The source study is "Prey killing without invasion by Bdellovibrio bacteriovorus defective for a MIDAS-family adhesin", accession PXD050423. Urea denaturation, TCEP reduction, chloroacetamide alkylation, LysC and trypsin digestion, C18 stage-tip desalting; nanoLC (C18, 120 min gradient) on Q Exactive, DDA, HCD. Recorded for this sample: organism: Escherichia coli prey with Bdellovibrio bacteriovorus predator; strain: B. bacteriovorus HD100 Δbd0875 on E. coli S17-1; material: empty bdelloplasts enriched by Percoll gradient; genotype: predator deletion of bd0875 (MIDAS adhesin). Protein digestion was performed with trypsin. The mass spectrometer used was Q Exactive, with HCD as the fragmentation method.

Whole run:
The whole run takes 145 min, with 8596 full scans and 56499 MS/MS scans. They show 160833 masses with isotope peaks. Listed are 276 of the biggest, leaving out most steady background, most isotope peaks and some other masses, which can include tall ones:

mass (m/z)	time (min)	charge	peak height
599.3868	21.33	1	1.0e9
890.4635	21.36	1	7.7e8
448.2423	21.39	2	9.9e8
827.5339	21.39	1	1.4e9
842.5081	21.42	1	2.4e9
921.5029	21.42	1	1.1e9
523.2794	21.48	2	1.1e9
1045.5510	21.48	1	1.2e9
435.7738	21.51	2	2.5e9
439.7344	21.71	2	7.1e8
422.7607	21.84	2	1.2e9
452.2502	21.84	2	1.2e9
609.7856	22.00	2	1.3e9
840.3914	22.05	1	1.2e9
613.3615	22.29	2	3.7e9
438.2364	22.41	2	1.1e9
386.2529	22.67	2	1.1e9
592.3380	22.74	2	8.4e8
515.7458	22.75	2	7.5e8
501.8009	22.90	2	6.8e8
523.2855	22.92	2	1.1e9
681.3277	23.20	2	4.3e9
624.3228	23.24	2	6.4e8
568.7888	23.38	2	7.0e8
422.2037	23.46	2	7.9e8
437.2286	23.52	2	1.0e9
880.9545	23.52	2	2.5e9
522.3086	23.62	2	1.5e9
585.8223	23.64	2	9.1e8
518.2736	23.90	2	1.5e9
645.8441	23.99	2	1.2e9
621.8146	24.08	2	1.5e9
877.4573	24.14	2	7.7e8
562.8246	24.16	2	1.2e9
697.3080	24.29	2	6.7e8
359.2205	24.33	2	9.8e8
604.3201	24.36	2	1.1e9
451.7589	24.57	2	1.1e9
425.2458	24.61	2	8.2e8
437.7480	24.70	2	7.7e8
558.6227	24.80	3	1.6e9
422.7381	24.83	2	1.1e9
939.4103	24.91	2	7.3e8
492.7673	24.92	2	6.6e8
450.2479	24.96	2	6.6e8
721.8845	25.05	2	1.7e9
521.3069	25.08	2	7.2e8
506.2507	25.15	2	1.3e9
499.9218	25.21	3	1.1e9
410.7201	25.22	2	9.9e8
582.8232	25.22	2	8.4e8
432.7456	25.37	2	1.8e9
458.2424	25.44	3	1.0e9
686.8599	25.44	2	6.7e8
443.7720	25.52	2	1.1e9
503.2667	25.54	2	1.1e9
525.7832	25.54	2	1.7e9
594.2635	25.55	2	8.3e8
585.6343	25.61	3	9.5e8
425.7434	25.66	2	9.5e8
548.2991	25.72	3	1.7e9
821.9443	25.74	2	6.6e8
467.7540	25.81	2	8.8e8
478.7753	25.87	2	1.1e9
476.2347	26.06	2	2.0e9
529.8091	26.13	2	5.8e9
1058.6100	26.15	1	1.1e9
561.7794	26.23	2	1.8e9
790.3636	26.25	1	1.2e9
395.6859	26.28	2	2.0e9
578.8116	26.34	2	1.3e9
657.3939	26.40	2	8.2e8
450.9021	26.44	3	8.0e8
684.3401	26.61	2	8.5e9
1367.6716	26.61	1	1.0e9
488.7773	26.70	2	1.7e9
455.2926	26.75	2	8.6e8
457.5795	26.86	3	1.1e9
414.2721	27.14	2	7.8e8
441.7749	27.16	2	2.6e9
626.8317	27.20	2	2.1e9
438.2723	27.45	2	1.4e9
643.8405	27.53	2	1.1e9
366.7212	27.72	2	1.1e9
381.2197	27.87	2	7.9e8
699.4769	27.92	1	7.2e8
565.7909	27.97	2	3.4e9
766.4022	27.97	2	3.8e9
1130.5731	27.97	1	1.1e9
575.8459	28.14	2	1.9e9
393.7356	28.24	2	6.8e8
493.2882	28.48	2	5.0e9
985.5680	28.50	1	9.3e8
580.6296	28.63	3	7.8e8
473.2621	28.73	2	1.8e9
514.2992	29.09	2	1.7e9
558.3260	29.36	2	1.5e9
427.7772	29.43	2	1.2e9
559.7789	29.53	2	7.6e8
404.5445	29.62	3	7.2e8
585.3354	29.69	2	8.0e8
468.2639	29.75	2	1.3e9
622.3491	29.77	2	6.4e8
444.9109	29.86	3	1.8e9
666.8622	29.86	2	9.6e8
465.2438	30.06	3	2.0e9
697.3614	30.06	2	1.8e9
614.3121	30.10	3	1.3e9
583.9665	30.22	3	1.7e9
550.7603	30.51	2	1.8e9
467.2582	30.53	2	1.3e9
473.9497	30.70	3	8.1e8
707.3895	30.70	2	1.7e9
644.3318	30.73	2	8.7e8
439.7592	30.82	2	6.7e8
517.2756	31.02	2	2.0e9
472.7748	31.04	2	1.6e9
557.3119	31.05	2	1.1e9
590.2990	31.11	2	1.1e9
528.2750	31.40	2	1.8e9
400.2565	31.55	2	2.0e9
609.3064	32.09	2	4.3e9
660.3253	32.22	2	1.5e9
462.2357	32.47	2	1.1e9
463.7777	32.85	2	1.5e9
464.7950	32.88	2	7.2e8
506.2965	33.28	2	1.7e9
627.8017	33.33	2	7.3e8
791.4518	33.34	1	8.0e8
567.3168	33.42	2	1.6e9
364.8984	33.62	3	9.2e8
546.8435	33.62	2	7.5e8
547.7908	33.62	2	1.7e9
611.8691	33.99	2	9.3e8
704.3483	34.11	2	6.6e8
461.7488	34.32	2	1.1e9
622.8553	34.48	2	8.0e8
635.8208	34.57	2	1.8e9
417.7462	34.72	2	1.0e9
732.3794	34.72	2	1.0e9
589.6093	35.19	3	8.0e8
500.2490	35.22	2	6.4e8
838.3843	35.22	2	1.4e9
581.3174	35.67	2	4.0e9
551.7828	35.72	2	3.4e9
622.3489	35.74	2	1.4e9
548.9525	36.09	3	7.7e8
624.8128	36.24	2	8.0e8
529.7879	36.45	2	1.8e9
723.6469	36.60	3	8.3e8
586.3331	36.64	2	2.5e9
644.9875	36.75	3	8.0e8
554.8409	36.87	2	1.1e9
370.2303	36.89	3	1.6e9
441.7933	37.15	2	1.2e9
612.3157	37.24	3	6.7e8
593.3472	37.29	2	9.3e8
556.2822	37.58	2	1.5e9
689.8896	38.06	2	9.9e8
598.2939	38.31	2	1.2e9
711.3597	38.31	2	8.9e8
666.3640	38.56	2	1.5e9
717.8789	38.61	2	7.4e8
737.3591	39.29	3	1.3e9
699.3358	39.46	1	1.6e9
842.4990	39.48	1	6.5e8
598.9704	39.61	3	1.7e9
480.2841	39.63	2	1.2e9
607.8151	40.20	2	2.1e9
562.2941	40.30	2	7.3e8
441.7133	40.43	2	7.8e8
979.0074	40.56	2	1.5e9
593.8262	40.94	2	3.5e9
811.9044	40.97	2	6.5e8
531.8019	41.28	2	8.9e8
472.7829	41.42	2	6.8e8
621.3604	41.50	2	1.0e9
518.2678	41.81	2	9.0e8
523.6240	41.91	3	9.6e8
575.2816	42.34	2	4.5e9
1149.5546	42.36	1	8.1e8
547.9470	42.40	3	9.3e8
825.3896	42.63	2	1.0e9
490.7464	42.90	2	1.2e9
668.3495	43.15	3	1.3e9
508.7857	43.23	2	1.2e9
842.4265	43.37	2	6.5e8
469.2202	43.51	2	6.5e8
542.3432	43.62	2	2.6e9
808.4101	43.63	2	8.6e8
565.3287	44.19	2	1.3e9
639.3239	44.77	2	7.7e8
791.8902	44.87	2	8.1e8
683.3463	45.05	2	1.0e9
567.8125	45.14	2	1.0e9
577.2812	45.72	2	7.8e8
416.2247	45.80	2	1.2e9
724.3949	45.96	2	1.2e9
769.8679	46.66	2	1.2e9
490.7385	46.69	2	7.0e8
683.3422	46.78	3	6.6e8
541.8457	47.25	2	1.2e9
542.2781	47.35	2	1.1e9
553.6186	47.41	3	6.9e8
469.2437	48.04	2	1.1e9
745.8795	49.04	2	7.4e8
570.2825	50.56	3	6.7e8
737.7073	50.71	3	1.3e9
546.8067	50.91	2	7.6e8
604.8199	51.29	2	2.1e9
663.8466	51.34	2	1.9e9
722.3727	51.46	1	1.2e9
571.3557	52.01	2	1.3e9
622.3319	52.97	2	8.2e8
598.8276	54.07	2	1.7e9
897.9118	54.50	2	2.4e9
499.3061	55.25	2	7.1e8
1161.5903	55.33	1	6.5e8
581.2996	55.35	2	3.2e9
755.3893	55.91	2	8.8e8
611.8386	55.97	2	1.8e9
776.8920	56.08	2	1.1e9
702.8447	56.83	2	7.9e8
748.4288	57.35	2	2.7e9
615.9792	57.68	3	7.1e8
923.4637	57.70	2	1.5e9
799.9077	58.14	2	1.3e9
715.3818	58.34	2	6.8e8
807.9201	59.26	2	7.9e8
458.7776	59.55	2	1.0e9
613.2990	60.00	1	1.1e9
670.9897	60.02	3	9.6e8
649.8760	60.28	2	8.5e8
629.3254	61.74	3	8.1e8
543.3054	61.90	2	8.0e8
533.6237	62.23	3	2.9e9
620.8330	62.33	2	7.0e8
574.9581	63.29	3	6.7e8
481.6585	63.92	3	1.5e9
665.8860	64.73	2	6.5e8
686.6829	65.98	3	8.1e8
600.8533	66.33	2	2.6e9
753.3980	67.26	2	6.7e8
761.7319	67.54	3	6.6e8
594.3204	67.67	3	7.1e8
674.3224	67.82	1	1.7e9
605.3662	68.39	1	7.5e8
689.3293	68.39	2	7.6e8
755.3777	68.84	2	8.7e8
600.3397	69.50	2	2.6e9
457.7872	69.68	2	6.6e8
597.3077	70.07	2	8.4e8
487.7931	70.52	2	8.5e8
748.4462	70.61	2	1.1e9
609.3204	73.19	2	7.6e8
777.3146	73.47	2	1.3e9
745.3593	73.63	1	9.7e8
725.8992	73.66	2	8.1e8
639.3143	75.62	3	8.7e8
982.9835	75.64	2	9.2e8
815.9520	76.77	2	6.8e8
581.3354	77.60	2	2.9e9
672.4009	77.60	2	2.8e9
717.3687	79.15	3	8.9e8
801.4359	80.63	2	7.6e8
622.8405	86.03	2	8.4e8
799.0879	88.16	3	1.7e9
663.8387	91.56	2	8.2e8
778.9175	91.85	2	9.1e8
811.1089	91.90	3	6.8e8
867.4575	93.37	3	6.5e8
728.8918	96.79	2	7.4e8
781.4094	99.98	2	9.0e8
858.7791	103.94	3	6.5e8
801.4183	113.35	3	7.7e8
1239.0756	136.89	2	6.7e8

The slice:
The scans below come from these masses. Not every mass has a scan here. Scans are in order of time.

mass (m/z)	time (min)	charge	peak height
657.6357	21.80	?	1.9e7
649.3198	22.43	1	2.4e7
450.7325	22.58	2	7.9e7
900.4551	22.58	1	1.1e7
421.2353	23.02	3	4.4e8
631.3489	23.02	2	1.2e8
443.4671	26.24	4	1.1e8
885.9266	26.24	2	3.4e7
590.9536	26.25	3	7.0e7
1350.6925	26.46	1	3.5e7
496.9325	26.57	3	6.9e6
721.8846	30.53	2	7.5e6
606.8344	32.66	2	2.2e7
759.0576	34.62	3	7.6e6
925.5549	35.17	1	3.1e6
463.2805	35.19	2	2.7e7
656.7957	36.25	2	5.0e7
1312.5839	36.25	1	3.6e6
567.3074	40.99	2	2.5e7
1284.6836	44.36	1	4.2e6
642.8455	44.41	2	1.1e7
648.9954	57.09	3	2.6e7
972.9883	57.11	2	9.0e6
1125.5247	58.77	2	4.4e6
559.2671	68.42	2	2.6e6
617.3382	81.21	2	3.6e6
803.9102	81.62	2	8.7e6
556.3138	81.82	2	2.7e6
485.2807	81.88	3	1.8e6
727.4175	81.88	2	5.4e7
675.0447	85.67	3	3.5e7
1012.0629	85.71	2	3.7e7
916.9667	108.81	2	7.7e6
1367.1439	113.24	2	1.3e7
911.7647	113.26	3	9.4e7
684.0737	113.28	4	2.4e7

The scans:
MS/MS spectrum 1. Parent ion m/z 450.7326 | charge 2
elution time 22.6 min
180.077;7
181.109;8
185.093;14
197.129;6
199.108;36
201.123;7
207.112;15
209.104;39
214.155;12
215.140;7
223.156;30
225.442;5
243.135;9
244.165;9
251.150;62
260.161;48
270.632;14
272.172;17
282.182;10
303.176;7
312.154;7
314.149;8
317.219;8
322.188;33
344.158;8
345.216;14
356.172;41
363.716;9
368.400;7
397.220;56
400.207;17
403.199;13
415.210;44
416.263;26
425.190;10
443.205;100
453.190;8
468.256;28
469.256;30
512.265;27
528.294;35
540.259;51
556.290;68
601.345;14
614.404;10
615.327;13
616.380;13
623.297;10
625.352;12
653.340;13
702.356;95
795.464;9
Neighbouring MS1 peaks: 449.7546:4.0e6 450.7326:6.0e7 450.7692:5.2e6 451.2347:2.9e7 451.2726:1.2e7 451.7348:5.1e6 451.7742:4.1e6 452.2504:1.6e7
Hits:
#1 TPSFAHLQ (confidence 99%)
Fragment matches: y2 at 260.16 | y3 at 397.22 | y4 at 468.26 | y5 at 615.33 | y6 at 702.36 | y7++ at 400.21 | b2 at 199.11 | y2-NH3 at 243.14 | b6-H2O at 623.30 | b6-H2O++ at 312.15 | internal AHL at 322.19 | internal FAH at 356.17 | internal PSFA at 403.20 | internal SFAH at 443.21 | internal FAHL at 469.26 | internal PSFAH at 540.26 | internal PSFAHL at 653.34

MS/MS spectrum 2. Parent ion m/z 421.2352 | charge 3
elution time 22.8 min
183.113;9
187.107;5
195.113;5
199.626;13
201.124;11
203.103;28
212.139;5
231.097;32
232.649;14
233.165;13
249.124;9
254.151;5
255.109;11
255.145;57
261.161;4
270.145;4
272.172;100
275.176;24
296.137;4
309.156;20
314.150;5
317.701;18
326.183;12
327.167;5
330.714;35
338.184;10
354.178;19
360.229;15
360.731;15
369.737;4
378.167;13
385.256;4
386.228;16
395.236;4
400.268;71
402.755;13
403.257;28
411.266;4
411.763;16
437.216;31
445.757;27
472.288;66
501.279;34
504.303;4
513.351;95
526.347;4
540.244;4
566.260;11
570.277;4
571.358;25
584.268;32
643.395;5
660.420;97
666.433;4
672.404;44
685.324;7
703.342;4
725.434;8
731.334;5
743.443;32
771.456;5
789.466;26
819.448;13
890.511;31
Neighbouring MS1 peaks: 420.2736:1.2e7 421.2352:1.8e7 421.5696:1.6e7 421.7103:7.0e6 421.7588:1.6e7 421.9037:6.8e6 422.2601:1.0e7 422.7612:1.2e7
Hits:
#1 QGSVTEFLKPR (confidence 99%)
Fragment matches: y2 at 272.17 | y3 at 400.27 | y4 at 513.35 | y5 at 660.42 | y5++ at 330.71 | y6 at 789.47 | y6++ at 395.24 | y7 at 890.51 | y7++ at 445.76 | y2-NH3 at 255.15 | y5-NH3 at 643.40 | y6-H2O at 771.46 | y6-H2O++ at 386.23 | b3-H2O at 255.11 | b4-H2O at 354.18 | b6-H2O at 584.27 | b7-H2O at 731.33 | internal VT-H2O at 183.11 | internal SV at 187.11 | internal VT at 201.12 | internal TE-CO at 203.10 | internal TE at 231.10 | internal FL-CO at 233.17 | internal FL at 261.16 | internal TEF at 378.17

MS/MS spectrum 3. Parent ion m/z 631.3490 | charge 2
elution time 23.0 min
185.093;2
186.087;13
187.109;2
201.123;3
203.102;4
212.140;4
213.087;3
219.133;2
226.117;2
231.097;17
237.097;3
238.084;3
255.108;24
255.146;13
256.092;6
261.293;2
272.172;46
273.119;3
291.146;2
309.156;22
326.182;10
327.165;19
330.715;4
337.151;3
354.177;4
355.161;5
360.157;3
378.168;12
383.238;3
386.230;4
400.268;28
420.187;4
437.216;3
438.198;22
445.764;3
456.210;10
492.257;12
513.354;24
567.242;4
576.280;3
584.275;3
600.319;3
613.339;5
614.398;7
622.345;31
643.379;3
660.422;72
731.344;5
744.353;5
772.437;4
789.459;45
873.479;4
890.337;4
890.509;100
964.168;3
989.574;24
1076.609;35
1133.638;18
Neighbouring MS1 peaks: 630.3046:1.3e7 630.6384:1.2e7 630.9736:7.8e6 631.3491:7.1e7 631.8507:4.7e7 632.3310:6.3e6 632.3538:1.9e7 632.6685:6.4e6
The same neutral mass as scan 2, in a different charge state and at about the same time. Recurring here: scan 2's y2, y3, y4, y5, y5++, y6, y7 and y7++.
Hits:
#1 QGSVTEFLKPR (confidence 99%)
Fragment matches: y2 at 272.17 | y3 at 400.27 | y4 at 513.35 | y5 at 660.42 | y5++ at 330.72 | y6 at 789.46 | y7 at 890.51 | y7++ at 445.76 | y8 at 989.57 | y9 at 1076.61 | y10 at 1133.64 | b2 at 186.09 | b3 at 273.12 | y2-NH3 at 255.15 | y3-NH3 at 383.24 | y6-NH3 at 772.44 | y6-H2O++ at 386.23 | y7-NH3 at 873.48 | b3-H2O at 255.11 | b3-NH3 at 256.09 | b4-H2O at 354.18 | b4-NH3 at 355.16 | b5-NH3 at 456.21 | b6-H2O at 584.28 | b7-H2O at 731.34 | precursor-H2O++ at 622.35 | internal SV at 187.11 | internal VT at 201.12 | internal TE-CO at 203.10 | internal TE-H2O at 213.09 | internal TE at 231.10 | internal TEF-H2O at 360.16 | internal TEF at 378.17

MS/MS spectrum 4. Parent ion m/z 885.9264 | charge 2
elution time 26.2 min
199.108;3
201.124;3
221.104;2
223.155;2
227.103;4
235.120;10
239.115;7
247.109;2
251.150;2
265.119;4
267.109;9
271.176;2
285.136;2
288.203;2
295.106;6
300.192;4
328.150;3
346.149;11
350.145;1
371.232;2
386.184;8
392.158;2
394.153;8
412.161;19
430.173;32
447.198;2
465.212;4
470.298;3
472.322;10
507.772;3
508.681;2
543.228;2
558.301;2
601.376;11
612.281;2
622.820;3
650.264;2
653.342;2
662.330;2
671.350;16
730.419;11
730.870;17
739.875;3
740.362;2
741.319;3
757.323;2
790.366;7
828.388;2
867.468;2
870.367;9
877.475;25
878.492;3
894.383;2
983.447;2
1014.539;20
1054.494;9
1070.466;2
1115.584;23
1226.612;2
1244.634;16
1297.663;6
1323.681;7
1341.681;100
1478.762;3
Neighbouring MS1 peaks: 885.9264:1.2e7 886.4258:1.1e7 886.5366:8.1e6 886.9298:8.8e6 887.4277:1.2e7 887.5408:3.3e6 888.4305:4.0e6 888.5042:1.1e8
Hits:
#1 YEHPETHFEELALR (confidence 99%)
Fragment matches: y2 at 288.20 | y4 at 472.32 | y5 at 601.38 | y6 at 730.42 | y7 at 877.48 | y8 at 1014.54 | y8++ at 507.77 | y9 at 1115.58 | y9++ at 558.30 | y10 at 1244.63 | y10++ at 622.82 | y11 at 1341.68 | y11++ at 671.35 | y12 at 1478.76 | y12++ at 739.88 | b3 at 430.17 | b6 at 757.32 | b7 at 894.38 | b10++ at 650.26 | y2-NH3 at 271.18 | y10-H2O at 1226.61 | y11-H2O at 1323.68 | y11-H2O++ at 662.33 | y12-H2O++ at 730.87 | b3-H2O at 412.16 | a2 at 265.12 | internal PE-CO at 199.11 | internal TH-H2O at 221.10 | internal PE at 227.10 | internal HP at 235.12 | internal TH at 239.12 | internal EH at 267.11 | internal HF at 285.14 | internal PET at 328.15 | internal THF at 386.18 | internal HPET at 465.21 | internal PETHF at 612.28 | internal PETHFE at 741.32

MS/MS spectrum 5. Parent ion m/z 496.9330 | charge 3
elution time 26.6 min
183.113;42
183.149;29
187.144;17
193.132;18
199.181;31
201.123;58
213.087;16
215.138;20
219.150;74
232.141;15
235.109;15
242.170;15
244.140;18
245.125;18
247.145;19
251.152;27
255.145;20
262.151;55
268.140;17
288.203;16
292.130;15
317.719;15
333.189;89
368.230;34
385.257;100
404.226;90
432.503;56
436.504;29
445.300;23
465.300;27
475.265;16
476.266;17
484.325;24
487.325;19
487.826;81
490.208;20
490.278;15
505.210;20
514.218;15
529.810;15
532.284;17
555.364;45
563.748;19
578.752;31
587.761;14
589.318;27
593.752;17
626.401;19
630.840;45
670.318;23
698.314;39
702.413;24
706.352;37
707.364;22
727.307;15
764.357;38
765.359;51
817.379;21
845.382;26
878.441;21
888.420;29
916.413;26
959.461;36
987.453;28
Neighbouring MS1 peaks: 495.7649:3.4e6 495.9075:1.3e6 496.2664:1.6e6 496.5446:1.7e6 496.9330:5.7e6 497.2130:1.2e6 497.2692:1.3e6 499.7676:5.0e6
Hits:
#1 EVSDREFAAVPIR (confidence 99%)
Fragment matches: y2 at 288.20 | y3 at 385.26 | y3++ at 193.13 | y4 at 484.33 | y5 at 555.36 | y6 at 626.40 | y9++ at 529.81 | y11++ at 630.84 | y3-NH3 at 368.23 | b6-H2O at 698.31 | b7-H2O at 845.38 | b8-H2O at 916.41 | b9-H2O at 987.45 | a2 at 201.12

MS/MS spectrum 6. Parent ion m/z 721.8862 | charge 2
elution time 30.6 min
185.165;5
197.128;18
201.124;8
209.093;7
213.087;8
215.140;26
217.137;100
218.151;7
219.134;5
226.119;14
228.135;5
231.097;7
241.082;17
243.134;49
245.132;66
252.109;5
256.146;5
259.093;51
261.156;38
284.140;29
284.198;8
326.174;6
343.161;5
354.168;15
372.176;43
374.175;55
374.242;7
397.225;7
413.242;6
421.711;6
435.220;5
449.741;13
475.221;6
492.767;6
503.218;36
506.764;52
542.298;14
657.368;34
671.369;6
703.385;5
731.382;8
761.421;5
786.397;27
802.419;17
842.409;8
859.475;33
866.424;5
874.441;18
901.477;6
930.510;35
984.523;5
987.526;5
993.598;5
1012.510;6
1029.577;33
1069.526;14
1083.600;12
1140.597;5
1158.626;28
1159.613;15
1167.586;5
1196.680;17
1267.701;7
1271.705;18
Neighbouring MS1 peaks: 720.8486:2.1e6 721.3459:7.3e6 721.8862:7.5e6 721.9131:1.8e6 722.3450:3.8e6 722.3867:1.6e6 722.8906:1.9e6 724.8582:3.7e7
Hits:
#1 KTDLNVDPWINK (confidence 90%)
Fragment matches: y2 at 261.16 | y3 at 374.24 | y5 at 657.37 | b6 at 671.37 | b7 at 786.40 | b9 at 1069.53 | b8-NH3 at 866.42

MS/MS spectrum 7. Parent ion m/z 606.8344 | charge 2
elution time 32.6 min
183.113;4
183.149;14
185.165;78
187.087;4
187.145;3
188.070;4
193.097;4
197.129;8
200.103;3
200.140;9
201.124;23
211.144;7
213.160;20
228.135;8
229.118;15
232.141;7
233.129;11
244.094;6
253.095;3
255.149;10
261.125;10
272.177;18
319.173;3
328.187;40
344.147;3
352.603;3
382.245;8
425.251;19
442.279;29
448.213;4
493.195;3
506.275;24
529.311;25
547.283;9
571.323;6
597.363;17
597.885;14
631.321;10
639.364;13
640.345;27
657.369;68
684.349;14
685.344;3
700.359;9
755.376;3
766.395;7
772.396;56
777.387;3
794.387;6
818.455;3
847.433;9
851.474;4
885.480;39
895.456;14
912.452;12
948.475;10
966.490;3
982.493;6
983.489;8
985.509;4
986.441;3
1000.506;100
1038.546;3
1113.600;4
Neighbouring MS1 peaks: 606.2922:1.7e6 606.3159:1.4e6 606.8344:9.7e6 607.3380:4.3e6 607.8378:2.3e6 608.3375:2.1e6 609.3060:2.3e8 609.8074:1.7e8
Hits:
#1 VIDIDQSPIGR (confidence 99%)
Fragment matches: y2 at 232.14 | y4 at 442.28 | y5 at 529.31 | y6 at 657.37 | y7 at 772.40 | y8 at 885.48 | y9 at 1000.51 | y10 at 1113.60 | b2 at 213.16 | b3 at 328.19 | b10 at 1038.55 | y4-NH3 at 425.25 | y6-H2O at 639.36 | y6-NH3 at 640.35 | y7-NH3 at 755.38 | y9-H2O at 982.49 | y9-NH3 at 983.49 | a2 at 185.17 | internal PI-CO at 183.15 | internal ID-CO at 201.12 | internal PI at 211.14 | internal ID at 229.12 | internal DQ at 244.09 | internal DID at 344.15

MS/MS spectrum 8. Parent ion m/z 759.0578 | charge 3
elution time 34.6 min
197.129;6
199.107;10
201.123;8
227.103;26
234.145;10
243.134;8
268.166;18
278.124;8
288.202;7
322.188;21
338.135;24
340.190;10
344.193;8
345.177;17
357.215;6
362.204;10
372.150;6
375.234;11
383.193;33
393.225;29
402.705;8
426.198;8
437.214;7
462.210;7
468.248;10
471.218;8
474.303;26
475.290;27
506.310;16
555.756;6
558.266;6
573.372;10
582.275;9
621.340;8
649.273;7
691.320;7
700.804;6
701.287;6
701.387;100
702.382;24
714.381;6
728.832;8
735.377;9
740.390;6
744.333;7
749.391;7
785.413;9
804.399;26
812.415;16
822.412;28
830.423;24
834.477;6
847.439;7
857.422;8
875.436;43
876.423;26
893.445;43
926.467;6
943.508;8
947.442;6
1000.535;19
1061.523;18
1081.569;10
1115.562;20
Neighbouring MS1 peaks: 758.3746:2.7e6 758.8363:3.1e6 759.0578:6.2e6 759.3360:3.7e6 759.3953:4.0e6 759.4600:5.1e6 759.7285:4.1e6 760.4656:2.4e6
Hits:
#1 IAHALDNSAPAVDGIEPELQSK (confidence 99%)
Fragment matches: y2 at 234.15 | y3 at 362.20 | y4 at 475.29 | y6 at 701.39 | y7 at 830.42 | y8 at 943.51 | y9 at 1000.54 | y10 at 1115.56 | b3 at 322.19 | b4 at 393.23 | b5 at 506.31 | b6 at 621.34 | b7 at 735.38 | b8 at 822.41 | b9 at 893.45 | y3-H2O at 344.19 | y3-NH3 at 345.18 | y7-H2O at 812.42 | b8-H2O at 804.40 | b8-H2O++ at 402.71 | b9-H2O at 875.44 | b9-NH3 at 876.42 | internal EP-CO at 199.11 | internal EP at 227.10 | internal IE at 243.13 | internal PAV at 268.17 | internal IEP at 340.19 | internal PAVD at 383.19 | internal HALD at 437.21 | internal PELQ at 468.25

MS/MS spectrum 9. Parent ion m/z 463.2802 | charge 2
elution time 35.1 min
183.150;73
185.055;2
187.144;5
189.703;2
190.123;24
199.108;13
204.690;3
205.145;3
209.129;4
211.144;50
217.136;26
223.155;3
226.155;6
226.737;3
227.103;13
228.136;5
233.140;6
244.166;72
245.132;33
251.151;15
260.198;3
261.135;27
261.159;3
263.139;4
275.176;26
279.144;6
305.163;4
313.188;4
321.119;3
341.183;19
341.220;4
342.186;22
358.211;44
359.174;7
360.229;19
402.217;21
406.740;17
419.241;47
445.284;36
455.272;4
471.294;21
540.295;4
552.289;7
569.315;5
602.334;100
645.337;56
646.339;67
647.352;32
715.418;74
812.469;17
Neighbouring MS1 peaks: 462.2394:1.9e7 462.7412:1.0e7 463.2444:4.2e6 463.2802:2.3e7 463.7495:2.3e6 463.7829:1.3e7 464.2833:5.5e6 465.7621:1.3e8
Hits:
#1 LPLMINPK (confidence 99%)
Fragment matches: y2 at 244.17 | y3 at 358.21 | y4 at 471.29 | y5 at 602.33 | y6 at 715.42 | y7 at 812.47 | y7++ at 406.74 | b2 at 211.14 | b4 at 455.27 | y2-H2O at 226.16 | y3-NH3 at 341.18 | a2 at 183.15 | internal LM-CO at 217.14 | internal IN at 228.14 | internal LM at 245.13 | internal PLM at 342.19 | internal MIN at 359.17 | internal PLMIN at 569.32

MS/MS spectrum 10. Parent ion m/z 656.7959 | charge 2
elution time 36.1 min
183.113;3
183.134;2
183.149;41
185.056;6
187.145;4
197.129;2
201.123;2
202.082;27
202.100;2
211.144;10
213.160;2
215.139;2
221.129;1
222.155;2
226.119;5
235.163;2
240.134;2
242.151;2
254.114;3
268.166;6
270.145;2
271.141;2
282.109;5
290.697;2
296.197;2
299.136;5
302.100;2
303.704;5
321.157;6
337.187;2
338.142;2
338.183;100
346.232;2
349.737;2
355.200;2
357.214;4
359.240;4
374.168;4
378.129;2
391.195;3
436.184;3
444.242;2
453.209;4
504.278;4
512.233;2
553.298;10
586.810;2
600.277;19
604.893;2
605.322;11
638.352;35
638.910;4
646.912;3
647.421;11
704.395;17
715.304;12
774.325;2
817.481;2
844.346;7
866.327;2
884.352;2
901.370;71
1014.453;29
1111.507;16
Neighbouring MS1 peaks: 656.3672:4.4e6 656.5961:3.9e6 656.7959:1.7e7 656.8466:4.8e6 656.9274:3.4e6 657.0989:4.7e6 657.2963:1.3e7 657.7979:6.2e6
Hits:
#1 SNPLGEDFDYR (confidence 99%)
Fragment matches: y2 at 338.18 | y3 at 453.21 | y4 at 600.28 | y5 at 715.30 | y6 at 844.35 | y7 at 901.37 | y8 at 1014.45 | y9 at 1111.51 | b2 at 202.08 | b3 at 299.14 | y2-NH3 at 321.16 | y3-NH3 at 436.18 | b2-NH3 at 185.06 | b3-NH3 at 282.11 | a3 at 271.14 | internal PL-CO at 183.15 | internal PL at 211.14 | internal PLG at 268.17 | internal GED at 302.10 | internal DFD at 378.13 | internal PLGED at 512.23

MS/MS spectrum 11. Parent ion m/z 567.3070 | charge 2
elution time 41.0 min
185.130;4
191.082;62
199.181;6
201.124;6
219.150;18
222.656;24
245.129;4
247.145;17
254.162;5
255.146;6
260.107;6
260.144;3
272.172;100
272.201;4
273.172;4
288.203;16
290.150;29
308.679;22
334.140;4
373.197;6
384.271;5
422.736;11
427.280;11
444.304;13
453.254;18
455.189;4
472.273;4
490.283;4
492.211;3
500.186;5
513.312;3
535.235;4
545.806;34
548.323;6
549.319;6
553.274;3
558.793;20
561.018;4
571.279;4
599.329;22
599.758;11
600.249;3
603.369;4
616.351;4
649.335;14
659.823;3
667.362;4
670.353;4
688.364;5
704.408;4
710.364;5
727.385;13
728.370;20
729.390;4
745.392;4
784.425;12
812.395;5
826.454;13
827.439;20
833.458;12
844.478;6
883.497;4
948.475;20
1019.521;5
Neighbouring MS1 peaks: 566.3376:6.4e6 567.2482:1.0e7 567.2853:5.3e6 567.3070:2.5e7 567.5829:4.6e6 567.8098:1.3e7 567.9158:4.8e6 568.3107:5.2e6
Hits:
#1 [Carbamyl]-FVVEGDLRR (confidence 90%)
Fragment matches: y3 at 444.30 | y5 at 616.35 | y5++ at 308.68 | y6 at 745.39 | y6++ at 373.20 | y7 at 844.48 | y7++ at 422.74 | y8++ at 472.27 | b1 at 191.08 | b2 at 290.15 | y3-NH3 at 427.28 | y5-NH3 at 599.33 | y6-H2O at 727.39 | y6-NH3 at 728.37 | y7-H2O at 826.45 | y7-NH3 at 827.44 | precursor-NH3++ at 558.79

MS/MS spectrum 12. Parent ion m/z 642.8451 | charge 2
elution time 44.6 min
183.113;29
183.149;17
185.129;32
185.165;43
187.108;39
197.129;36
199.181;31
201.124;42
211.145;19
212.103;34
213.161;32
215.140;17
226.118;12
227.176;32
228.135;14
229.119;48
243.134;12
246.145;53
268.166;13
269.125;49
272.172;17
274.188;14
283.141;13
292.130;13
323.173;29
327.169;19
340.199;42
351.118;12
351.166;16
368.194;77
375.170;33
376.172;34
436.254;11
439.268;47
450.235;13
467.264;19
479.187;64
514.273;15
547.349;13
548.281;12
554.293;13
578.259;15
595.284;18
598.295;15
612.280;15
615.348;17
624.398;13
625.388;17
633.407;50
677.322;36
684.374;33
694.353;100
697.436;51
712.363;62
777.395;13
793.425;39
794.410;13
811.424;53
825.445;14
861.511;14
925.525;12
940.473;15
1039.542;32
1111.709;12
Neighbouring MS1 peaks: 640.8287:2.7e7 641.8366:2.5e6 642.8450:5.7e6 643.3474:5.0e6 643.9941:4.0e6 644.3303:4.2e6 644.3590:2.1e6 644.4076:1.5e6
Hits:
#1 VPNGVSGTVIDVQ (confidence 99%)
Fragment matches: y2 at 246.15 | b2 at 197.13 | b4 at 368.19 | b5 at 467.26 | b6 at 554.29 | b8 at 712.36 | b9 at 811.42 | b11 at 1039.54 | y2-H2O at 228.14 | y2-NH3 at 229.12 | b4-NH3 at 351.17 | b5-NH3 at 450.24 | b8-H2O at 694.35 | b9-H2O at 793.43 | b9-NH3 at 794.41 | a4 at 340.20 | a5 at 439.27 | internal PNG at 269.13

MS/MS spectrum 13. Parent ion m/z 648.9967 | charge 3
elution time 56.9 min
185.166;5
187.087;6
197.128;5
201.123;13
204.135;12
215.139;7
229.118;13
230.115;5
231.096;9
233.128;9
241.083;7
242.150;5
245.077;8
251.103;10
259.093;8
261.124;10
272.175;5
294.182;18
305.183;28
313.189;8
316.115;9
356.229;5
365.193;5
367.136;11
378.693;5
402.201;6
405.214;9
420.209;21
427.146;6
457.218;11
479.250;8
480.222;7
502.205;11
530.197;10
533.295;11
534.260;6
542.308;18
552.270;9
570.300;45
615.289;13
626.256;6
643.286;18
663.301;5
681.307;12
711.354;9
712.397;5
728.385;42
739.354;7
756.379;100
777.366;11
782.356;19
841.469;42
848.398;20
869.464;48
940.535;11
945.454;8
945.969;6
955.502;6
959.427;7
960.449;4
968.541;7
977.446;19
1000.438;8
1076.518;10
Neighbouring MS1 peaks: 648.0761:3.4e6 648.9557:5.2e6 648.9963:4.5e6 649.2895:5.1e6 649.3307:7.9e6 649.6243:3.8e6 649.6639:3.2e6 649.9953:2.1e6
Hits:
#1 RENGLWIVEAEDIDTGK (confidence 99%)
Fragment matches: y2 at 204.14 | y3 at 305.18 | y4 at 420.21 | y5 at 533.30 | y7 at 777.37 | y8 at 848.40 | y9 at 977.45 | y10 at 1076.52 | b4 at 457.22 | b5 at 570.30 | b6 at 756.38 | b6++ at 378.69 | b7 at 869.46 | b8 at 968.54 | y4-H2O at 402.20 | y9-H2O at 959.43 | y9-H2O++ at 480.22 | b6-NH3 at 739.35 | a5 at 542.31 | a6 at 728.39 | a7 at 841.47 | a8 at 940.54 | internal VE-CO at 201.12 | internal VE at 229.12 | internal ED at 245.08 | internal AED at 316.12
Probable co-eluting peptide: YDNHLLEDYTEEEFK (3+, m/z 648.96): y2 at 294.18 | b4 at 530.20 | y4 at 552.27 | b5 at 643.29 | y5 at 681.31 | y6 at 782.36 | b8 at 1000.44

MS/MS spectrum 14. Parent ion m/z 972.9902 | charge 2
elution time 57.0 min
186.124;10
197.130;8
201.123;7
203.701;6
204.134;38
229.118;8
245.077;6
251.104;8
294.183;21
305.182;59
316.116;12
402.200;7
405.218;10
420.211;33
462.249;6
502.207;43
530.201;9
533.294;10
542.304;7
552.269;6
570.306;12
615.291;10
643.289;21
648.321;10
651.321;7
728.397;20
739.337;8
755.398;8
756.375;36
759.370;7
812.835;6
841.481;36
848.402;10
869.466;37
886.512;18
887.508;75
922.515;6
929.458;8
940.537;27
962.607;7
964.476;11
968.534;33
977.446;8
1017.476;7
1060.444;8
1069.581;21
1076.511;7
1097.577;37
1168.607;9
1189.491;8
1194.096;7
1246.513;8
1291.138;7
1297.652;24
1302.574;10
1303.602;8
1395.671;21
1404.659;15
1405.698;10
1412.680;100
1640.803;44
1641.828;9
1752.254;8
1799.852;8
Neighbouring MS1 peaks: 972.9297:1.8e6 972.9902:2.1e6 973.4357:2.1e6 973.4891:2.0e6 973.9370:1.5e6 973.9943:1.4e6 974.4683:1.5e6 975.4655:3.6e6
Same neutral mass as scan 13, at another charge and at about the same time. The peaks in common include scan 13's b8, y2, y3, y4, y5, y8, y9 and y10.
Hits:
#1 RENGLWIVEAEDIDTGK (confidence 99%)
Fragment matches: y2 at 204.13 | y3 at 305.18 | y4 at 420.21 | y5 at 533.29 | y6 at 648.32 | y8 at 848.40 | y9 at 977.45 | y10 at 1076.51 | b5 at 570.31 | b6 at 756.38 | b7 at 869.47 | b8 at 968.53 | b9 at 1097.58 | b10 at 1168.61 | b11 at 1297.65 | b12 at 1412.68 | b14 at 1640.80 | y2-H2O at 186.12 | y4-H2O at 402.20 | y15-H2O at 1641.83 | b12-NH3 at 1395.67 | a5 at 542.30 | a8 at 940.54 | a9 at 1069.58 | precursor-NH3++ at 964.48 | internal VE-CO at 201.12 | internal VE at 229.12 | internal ED at 245.08 | internal AED at 316.12
Probable co-eluting peptide: YDNHLLEDYTEEEFK (2+, m/z 972.93): y2 at 294.18 | b4 at 530.20 | y4 at 552.27 | b5 at 643.29 | y8 at 1060.44 | y9 at 1189.49 | y10 at 1302.57

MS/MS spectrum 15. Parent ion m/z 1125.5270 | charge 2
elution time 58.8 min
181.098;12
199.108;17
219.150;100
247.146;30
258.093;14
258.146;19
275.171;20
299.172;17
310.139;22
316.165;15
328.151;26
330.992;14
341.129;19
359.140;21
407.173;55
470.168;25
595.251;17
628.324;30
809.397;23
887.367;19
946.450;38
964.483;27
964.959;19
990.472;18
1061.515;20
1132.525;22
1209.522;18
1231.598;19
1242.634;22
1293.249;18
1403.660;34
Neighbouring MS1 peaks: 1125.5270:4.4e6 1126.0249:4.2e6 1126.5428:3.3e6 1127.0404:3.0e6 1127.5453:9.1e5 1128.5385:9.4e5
Hits:
#1 FVC[Carbamidomethyl]PTELGDVADHYEELQK (confidence 90%)
Fragment matches: y2 at 275.17 | y6 at 809.40 | y7 at 946.45 | y9 at 1132.53 | y10 at 1231.60 | y12 at 1403.66 | b2 at 247.15 | b3 at 407.17 | y2-NH3 at 258.15 | y5-H2O at 628.32 | a2 at 219.15 | internal PT-H2O at 181.10 | internal PT at 199.11 | internal PTE-H2O at 310.14 | internal PTE at 328.15 | internal C[Carbamidomethyl]PT-H2O at 341.13 | internal C[Carbamidomethyl]PT at 359.14

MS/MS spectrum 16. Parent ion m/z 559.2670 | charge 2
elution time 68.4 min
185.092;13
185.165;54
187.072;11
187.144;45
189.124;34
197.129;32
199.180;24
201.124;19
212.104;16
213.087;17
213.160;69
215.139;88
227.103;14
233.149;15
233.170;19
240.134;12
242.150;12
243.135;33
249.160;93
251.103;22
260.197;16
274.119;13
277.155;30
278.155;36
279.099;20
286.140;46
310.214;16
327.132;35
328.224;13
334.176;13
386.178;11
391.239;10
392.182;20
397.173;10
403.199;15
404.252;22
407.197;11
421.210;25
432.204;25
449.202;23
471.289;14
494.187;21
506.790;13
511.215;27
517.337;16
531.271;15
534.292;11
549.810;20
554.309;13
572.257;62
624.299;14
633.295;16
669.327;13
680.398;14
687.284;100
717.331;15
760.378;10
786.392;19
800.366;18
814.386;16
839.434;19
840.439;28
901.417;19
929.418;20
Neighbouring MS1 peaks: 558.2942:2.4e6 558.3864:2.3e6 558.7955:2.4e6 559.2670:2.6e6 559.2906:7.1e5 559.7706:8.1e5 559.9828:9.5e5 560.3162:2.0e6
Hits:
#1 DWRNDIEGL (confidence 95%)
Fragment matches: y2 at 189.12 | b4 at 572.26 | b5 at 687.28 | b6 at 800.37 | b7 at 929.42 | a2 at 274.12 | a7 at 901.42

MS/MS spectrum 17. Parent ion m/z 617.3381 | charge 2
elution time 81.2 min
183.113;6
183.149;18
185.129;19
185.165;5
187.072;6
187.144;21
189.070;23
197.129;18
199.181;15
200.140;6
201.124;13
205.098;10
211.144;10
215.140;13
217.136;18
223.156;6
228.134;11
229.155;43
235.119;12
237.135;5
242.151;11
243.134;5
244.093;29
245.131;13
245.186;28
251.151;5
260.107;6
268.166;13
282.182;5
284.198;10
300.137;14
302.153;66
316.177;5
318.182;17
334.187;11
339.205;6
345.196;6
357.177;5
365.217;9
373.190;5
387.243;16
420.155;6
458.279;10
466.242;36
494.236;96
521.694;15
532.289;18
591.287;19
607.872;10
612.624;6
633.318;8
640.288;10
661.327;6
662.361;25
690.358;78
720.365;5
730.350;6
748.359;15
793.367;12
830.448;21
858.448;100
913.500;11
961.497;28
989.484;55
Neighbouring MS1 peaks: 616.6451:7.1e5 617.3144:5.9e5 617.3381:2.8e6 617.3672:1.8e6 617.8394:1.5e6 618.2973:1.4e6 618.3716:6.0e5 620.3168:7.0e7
Hits:
#1 DQLHPVPAMLL (confidence 70%)
#2 DQLHPVPAMIL (confidence 30%)
I/L variants: identical fragment masses.
Fragment matches for the first candidate: y2 at 245.19 | b2 at 244.09 | b3 at 357.18 | b4 at 494.24 | b5 at 591.29 | b6 at 690.36 | b8 at 858.45 | b9 at 989.48 | a4 at 466.24 | a6 at 662.36 | a8 at 830.45 | a9 at 961.50 | internal VPA at 268.17 | internal PAM at 300.14 | internal HPV at 334.19 | internal PVPA at 365.22

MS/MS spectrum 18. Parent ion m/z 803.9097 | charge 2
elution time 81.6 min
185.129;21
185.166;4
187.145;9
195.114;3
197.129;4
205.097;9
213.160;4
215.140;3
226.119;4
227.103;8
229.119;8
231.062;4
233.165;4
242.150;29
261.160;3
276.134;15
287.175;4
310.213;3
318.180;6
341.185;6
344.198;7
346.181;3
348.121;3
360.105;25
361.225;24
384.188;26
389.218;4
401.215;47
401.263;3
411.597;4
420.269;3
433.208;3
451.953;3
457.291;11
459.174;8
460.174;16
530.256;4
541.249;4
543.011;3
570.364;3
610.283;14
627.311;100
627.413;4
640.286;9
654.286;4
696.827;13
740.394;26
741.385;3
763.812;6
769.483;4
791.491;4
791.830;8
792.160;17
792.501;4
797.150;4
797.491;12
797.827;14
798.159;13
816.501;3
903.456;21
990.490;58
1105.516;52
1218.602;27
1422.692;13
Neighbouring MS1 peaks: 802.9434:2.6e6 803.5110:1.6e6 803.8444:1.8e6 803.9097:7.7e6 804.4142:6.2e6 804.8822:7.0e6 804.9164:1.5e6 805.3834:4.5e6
Hits:
#1 LAGFLDSYIPEPER (confidence 99%)
Fragment matches: y3 at 401.22 | y4 at 530.26 | y5 at 627.31 | y6 at 740.39 | y7 at 903.46 | y8 at 990.49 | y9 at 1105.52 | y10 at 1218.60 | y12 at 1422.69 | b2 at 185.13 | b3 at 242.15 | b4 at 389.22 | y3-NH3 at 384.19 | y5-NH3 at 610.28 | a4 at 361.23 | internal GF at 205.10 | internal PE at 227.10 | internal LD at 229.12 | internal FL-CO at 233.17 | internal FL at 261.16 | internal AGF at 276.13 | internal GFL at 318.18 | internal GFLD at 433.21

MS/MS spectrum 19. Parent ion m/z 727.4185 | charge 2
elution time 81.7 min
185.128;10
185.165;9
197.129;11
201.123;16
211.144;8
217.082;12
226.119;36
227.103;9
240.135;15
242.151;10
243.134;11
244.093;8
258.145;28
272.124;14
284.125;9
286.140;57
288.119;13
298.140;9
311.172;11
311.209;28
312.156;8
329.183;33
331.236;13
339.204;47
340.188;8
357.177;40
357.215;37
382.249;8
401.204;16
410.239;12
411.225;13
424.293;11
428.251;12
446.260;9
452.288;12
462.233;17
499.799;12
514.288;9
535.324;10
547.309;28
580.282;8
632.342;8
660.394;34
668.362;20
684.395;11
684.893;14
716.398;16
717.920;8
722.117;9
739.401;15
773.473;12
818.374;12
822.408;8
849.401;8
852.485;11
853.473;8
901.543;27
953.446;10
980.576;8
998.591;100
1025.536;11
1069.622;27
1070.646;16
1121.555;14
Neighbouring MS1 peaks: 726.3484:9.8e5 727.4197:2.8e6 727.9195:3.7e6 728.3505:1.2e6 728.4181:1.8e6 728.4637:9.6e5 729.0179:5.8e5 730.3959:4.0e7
Hits:
#1 VN[Deamidated]GIAPGAILTDALK (confidence 98%)
Fragment matches: y3 at 331.24 | y4 at 446.26 | y5 at 547.31 | y6 at 660.39 | y7 at 773.47 | y9 at 901.54 | y10 at 998.59 | y10++ at 499.80 | y11 at 1069.62 | y11++ at 535.32 | b3 at 272.12 | y4-H2O at 428.25 | y10-H2O at 980.58 | internal APG at 226.12 | internal GIA at 242.15 | internal N[Deamidated]GI at 286.14 | internal TDA at 288.12 | internal GIAP at 339.20 | internal N[Deamidated]GIA at 357.18 | internal LTDA at 401.20 | internal PGAIL at 452.29

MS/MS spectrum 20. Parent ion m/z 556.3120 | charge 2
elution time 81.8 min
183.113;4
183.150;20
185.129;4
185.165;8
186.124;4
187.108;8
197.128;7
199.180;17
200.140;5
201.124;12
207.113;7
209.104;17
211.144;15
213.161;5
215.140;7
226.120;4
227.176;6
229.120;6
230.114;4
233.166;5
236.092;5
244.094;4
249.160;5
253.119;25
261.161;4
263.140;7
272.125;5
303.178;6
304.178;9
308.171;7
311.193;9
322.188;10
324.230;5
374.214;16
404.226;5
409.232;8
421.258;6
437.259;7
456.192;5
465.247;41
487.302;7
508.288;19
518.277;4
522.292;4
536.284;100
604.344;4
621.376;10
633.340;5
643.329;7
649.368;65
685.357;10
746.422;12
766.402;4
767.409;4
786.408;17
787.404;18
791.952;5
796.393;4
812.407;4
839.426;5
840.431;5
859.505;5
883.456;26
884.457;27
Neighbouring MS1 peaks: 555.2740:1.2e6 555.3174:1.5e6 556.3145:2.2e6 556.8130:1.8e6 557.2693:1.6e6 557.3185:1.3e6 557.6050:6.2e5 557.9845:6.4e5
Hits:
#1 DLVHAIPLYA (confidence 99%)
Fragment matches: y2 at 253.12 | b2 at 229.12 | b4 at 465.25 | b5 at 536.28 | b6 at 649.37 | b7 at 746.42 | b8 at 859.51 | b5-H2O at 518.28 | a2 at 201.12 | a5 at 508.29 | a6 at 621.38 | internal VHA at 308.17 | internal HAI at 322.19 | internal IPL at 324.23 | internal LVHA at 421.26

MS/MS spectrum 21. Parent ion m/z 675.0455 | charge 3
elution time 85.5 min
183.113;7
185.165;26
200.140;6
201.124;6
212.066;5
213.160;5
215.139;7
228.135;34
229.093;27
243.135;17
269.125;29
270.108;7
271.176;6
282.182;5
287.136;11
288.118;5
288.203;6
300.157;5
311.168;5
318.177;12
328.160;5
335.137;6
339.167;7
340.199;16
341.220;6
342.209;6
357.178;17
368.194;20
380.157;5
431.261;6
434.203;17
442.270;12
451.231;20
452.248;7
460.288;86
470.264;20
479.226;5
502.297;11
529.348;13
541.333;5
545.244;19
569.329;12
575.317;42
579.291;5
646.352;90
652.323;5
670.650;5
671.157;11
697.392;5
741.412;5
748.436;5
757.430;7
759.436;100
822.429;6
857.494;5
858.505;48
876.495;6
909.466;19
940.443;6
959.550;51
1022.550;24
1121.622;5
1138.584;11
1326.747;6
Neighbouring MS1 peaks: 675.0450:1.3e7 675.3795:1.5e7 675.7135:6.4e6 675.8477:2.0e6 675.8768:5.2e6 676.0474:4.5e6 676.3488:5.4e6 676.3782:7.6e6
Hits:
#1 GGILEVQPGNVTVLADTAIR (confidence 99%)
Fragment matches: y2 at 288.20 | y4 at 460.29 | y5 at 575.32 | y6 at 646.35 | y7 at 759.44 | y8 at 858.51 | y9 at 959.55 | y13 at 1326.75 | b3 at 228.14 | b4 at 341.22 | b5 at 470.26 | b6 at 569.33 | b7 at 697.39 | y2-NH3 at 271.18 | b5-H2O at 452.25 | a3 at 200.14 | a5 at 442.27 | a6 at 541.33 | internal VT-H2O at 183.11 | internal VL-CO at 185.17 | internal VT at 201.12 | internal VL at 213.16 | internal LE-CO at 215.14 | internal LE at 243.14 | internal PGN at 269.13 | internal ADT-H2O at 270.11 | internal ADT at 288.12 | internal LAD at 300.16 | internal EVQ-H2O at 339.17 | internal EVQ at 357.18 | internal PGNV at 368.19

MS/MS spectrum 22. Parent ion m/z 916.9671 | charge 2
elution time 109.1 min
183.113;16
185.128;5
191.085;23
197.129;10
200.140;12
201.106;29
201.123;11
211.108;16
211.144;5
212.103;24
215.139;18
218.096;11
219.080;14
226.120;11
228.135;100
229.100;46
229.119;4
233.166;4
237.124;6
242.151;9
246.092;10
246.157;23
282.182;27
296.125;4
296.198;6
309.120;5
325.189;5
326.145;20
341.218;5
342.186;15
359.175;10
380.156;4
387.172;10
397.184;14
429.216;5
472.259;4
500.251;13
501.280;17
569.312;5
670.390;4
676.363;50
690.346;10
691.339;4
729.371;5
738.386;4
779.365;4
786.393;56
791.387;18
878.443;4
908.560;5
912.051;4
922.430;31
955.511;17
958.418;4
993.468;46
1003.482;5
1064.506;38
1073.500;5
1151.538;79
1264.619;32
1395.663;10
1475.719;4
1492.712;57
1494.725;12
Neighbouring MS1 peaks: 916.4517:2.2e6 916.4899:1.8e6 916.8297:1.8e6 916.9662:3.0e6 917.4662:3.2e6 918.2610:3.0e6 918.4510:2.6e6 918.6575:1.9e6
Hits:
#1 LNIPMLSAAMDTVTEAR (confidence 99%)
Fragment matches: y2 at 246.16 | y6 at 676.36 | y7 at 791.39 | y8 at 922.43 | y9 at 993.47 | y10 at 1064.51 | y11 at 1151.54 | y12 at 1264.62 | y13 at 1395.66 | y14 at 1492.71 | b2 at 228.14 | b3 at 341.22 | b5 at 569.31 | b2-NH3 at 211.11 | a2 at 200.14 | internal LS-H2O at 183.11 | internal PM-CO at 201.11 | internal LS at 201.12 | internal IP at 211.14 | internal PM at 229.10 | internal NIP at 325.19 | internal IPM at 342.19 | internal PMLS at 429.22 | internal PMLSA at 500.25

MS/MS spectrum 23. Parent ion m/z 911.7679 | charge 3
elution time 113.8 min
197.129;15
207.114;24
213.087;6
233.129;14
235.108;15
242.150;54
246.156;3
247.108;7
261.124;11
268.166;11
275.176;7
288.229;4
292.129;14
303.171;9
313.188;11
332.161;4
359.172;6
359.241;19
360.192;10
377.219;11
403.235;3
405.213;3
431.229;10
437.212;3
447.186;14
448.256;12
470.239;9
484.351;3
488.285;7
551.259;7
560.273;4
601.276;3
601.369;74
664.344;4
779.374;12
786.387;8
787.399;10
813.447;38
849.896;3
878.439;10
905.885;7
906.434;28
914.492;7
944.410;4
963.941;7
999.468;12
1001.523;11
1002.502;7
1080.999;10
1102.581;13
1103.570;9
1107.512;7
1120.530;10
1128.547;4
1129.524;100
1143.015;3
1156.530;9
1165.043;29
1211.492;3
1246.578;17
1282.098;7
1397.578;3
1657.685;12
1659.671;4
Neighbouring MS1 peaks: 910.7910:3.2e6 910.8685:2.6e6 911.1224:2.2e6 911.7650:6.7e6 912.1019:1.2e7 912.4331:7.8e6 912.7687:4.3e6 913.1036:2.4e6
Hits:
#1 GLAYAPYADLVWC[Carbamidomethyl]ETSTPDLELAR, carrying a sodium ion in place of a proton (+21.982 Da) at an undetermined site (confidence 90%)
Fragment matches: y2 at 246.16 | y3 at 359.24 | y4 at 488.29 | y5 at 601.37 | y7 at 813.45 | y8 at 914.49 | y9 at 1001.52 | y10 at 1102.58 | y14++ at 849.90 | y15++ at 906.43 | y16++ at 963.94 | y17++ at 999.47 | y18++ at 1081.00 | y19++ at 1129.52 | y20++ at 1165.04 | y21++ at 1246.58 | y22++ at 1282.10 | b3 at 242.15 | b4 at 405.21 | y19-H2O++ at 1120.53 | y20-NH3++ at 1156.53 | a4 at 377.22 | internal AY-CO at 207.11 | internal PD at 213.09 | internal PY-CO at 233.13 | internal AY at 235.11 | internal PY at 261.12 | internal YAP at 332.16 | internal PYAD at 447.19 | internal PYADL at 560.27

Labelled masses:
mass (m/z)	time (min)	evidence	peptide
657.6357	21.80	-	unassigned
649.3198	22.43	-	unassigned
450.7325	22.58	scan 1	TPSFAHLQ
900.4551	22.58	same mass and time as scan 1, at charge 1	TPSFAHLQ
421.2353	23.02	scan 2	QGSVTEFLKPR
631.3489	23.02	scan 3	QGSVTEFLKPR
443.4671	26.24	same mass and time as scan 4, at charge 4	YEHPETHFEELALR
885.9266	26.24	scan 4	YEHPETHFEELALR
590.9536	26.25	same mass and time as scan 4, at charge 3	YEHPETHFEELALR
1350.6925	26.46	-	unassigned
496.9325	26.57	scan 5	EVSDREFAAVPIR
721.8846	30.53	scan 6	KTDLNVDPWINK
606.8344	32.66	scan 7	VIDIDQSPIGR
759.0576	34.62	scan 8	IAHALDNSAPAVDGIEPELQSK
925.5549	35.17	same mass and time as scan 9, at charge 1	LPLMINPK
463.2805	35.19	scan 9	LPLMINPK
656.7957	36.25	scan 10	SNPLGEDFDYR
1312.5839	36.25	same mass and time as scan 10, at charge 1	SNPLGEDFDYR
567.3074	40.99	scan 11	[Carbamyl]-FVVEGDLRR
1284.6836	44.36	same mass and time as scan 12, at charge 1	VPNGVSGTVIDVQ
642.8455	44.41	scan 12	VPNGVSGTVIDVQ
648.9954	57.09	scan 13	RENGLWIVEAEDIDTGK
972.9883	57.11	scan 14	RENGLWIVEAEDIDTGK
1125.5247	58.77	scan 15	FVC[Carbamidomethyl]PTELGDVADHYEELQK
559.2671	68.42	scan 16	DWRNDIEGL
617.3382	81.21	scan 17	DQLHPVPAMLL (I or L uncertain)
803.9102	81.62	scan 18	LAGFLDSYIPEPER
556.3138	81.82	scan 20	DLVHAIPLYA
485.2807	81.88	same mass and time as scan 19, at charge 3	VN[Deamidated]GIAPGAILTDALK
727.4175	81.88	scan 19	VN[Deamidated]GIAPGAILTDALK
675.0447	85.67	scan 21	GGILEVQPGNVTVLADTAIR
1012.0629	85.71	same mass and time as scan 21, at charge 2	GGILEVQPGNVTVLADTAIR
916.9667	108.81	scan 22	LNIPMLSAAMDTVTEAR
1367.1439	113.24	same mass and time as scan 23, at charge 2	GLAYAPYADLVWC[Carbamidomethyl]ETSTPDLELAR + a sodium ion in place of a proton (+21.982 Da) (site open)
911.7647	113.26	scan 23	GLAYAPYADLVWC[Carbamidomethyl]ETSTPDLELAR with a sodium ion in place of a proton (+21.982 Da) (unlocalised)
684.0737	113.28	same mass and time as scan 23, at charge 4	GLAYAPYADLVWC[Carbamidomethyl]ETSTPDLELAR and a sodium ion in place of a proton (+21.982 Da), position not fixed by the fragments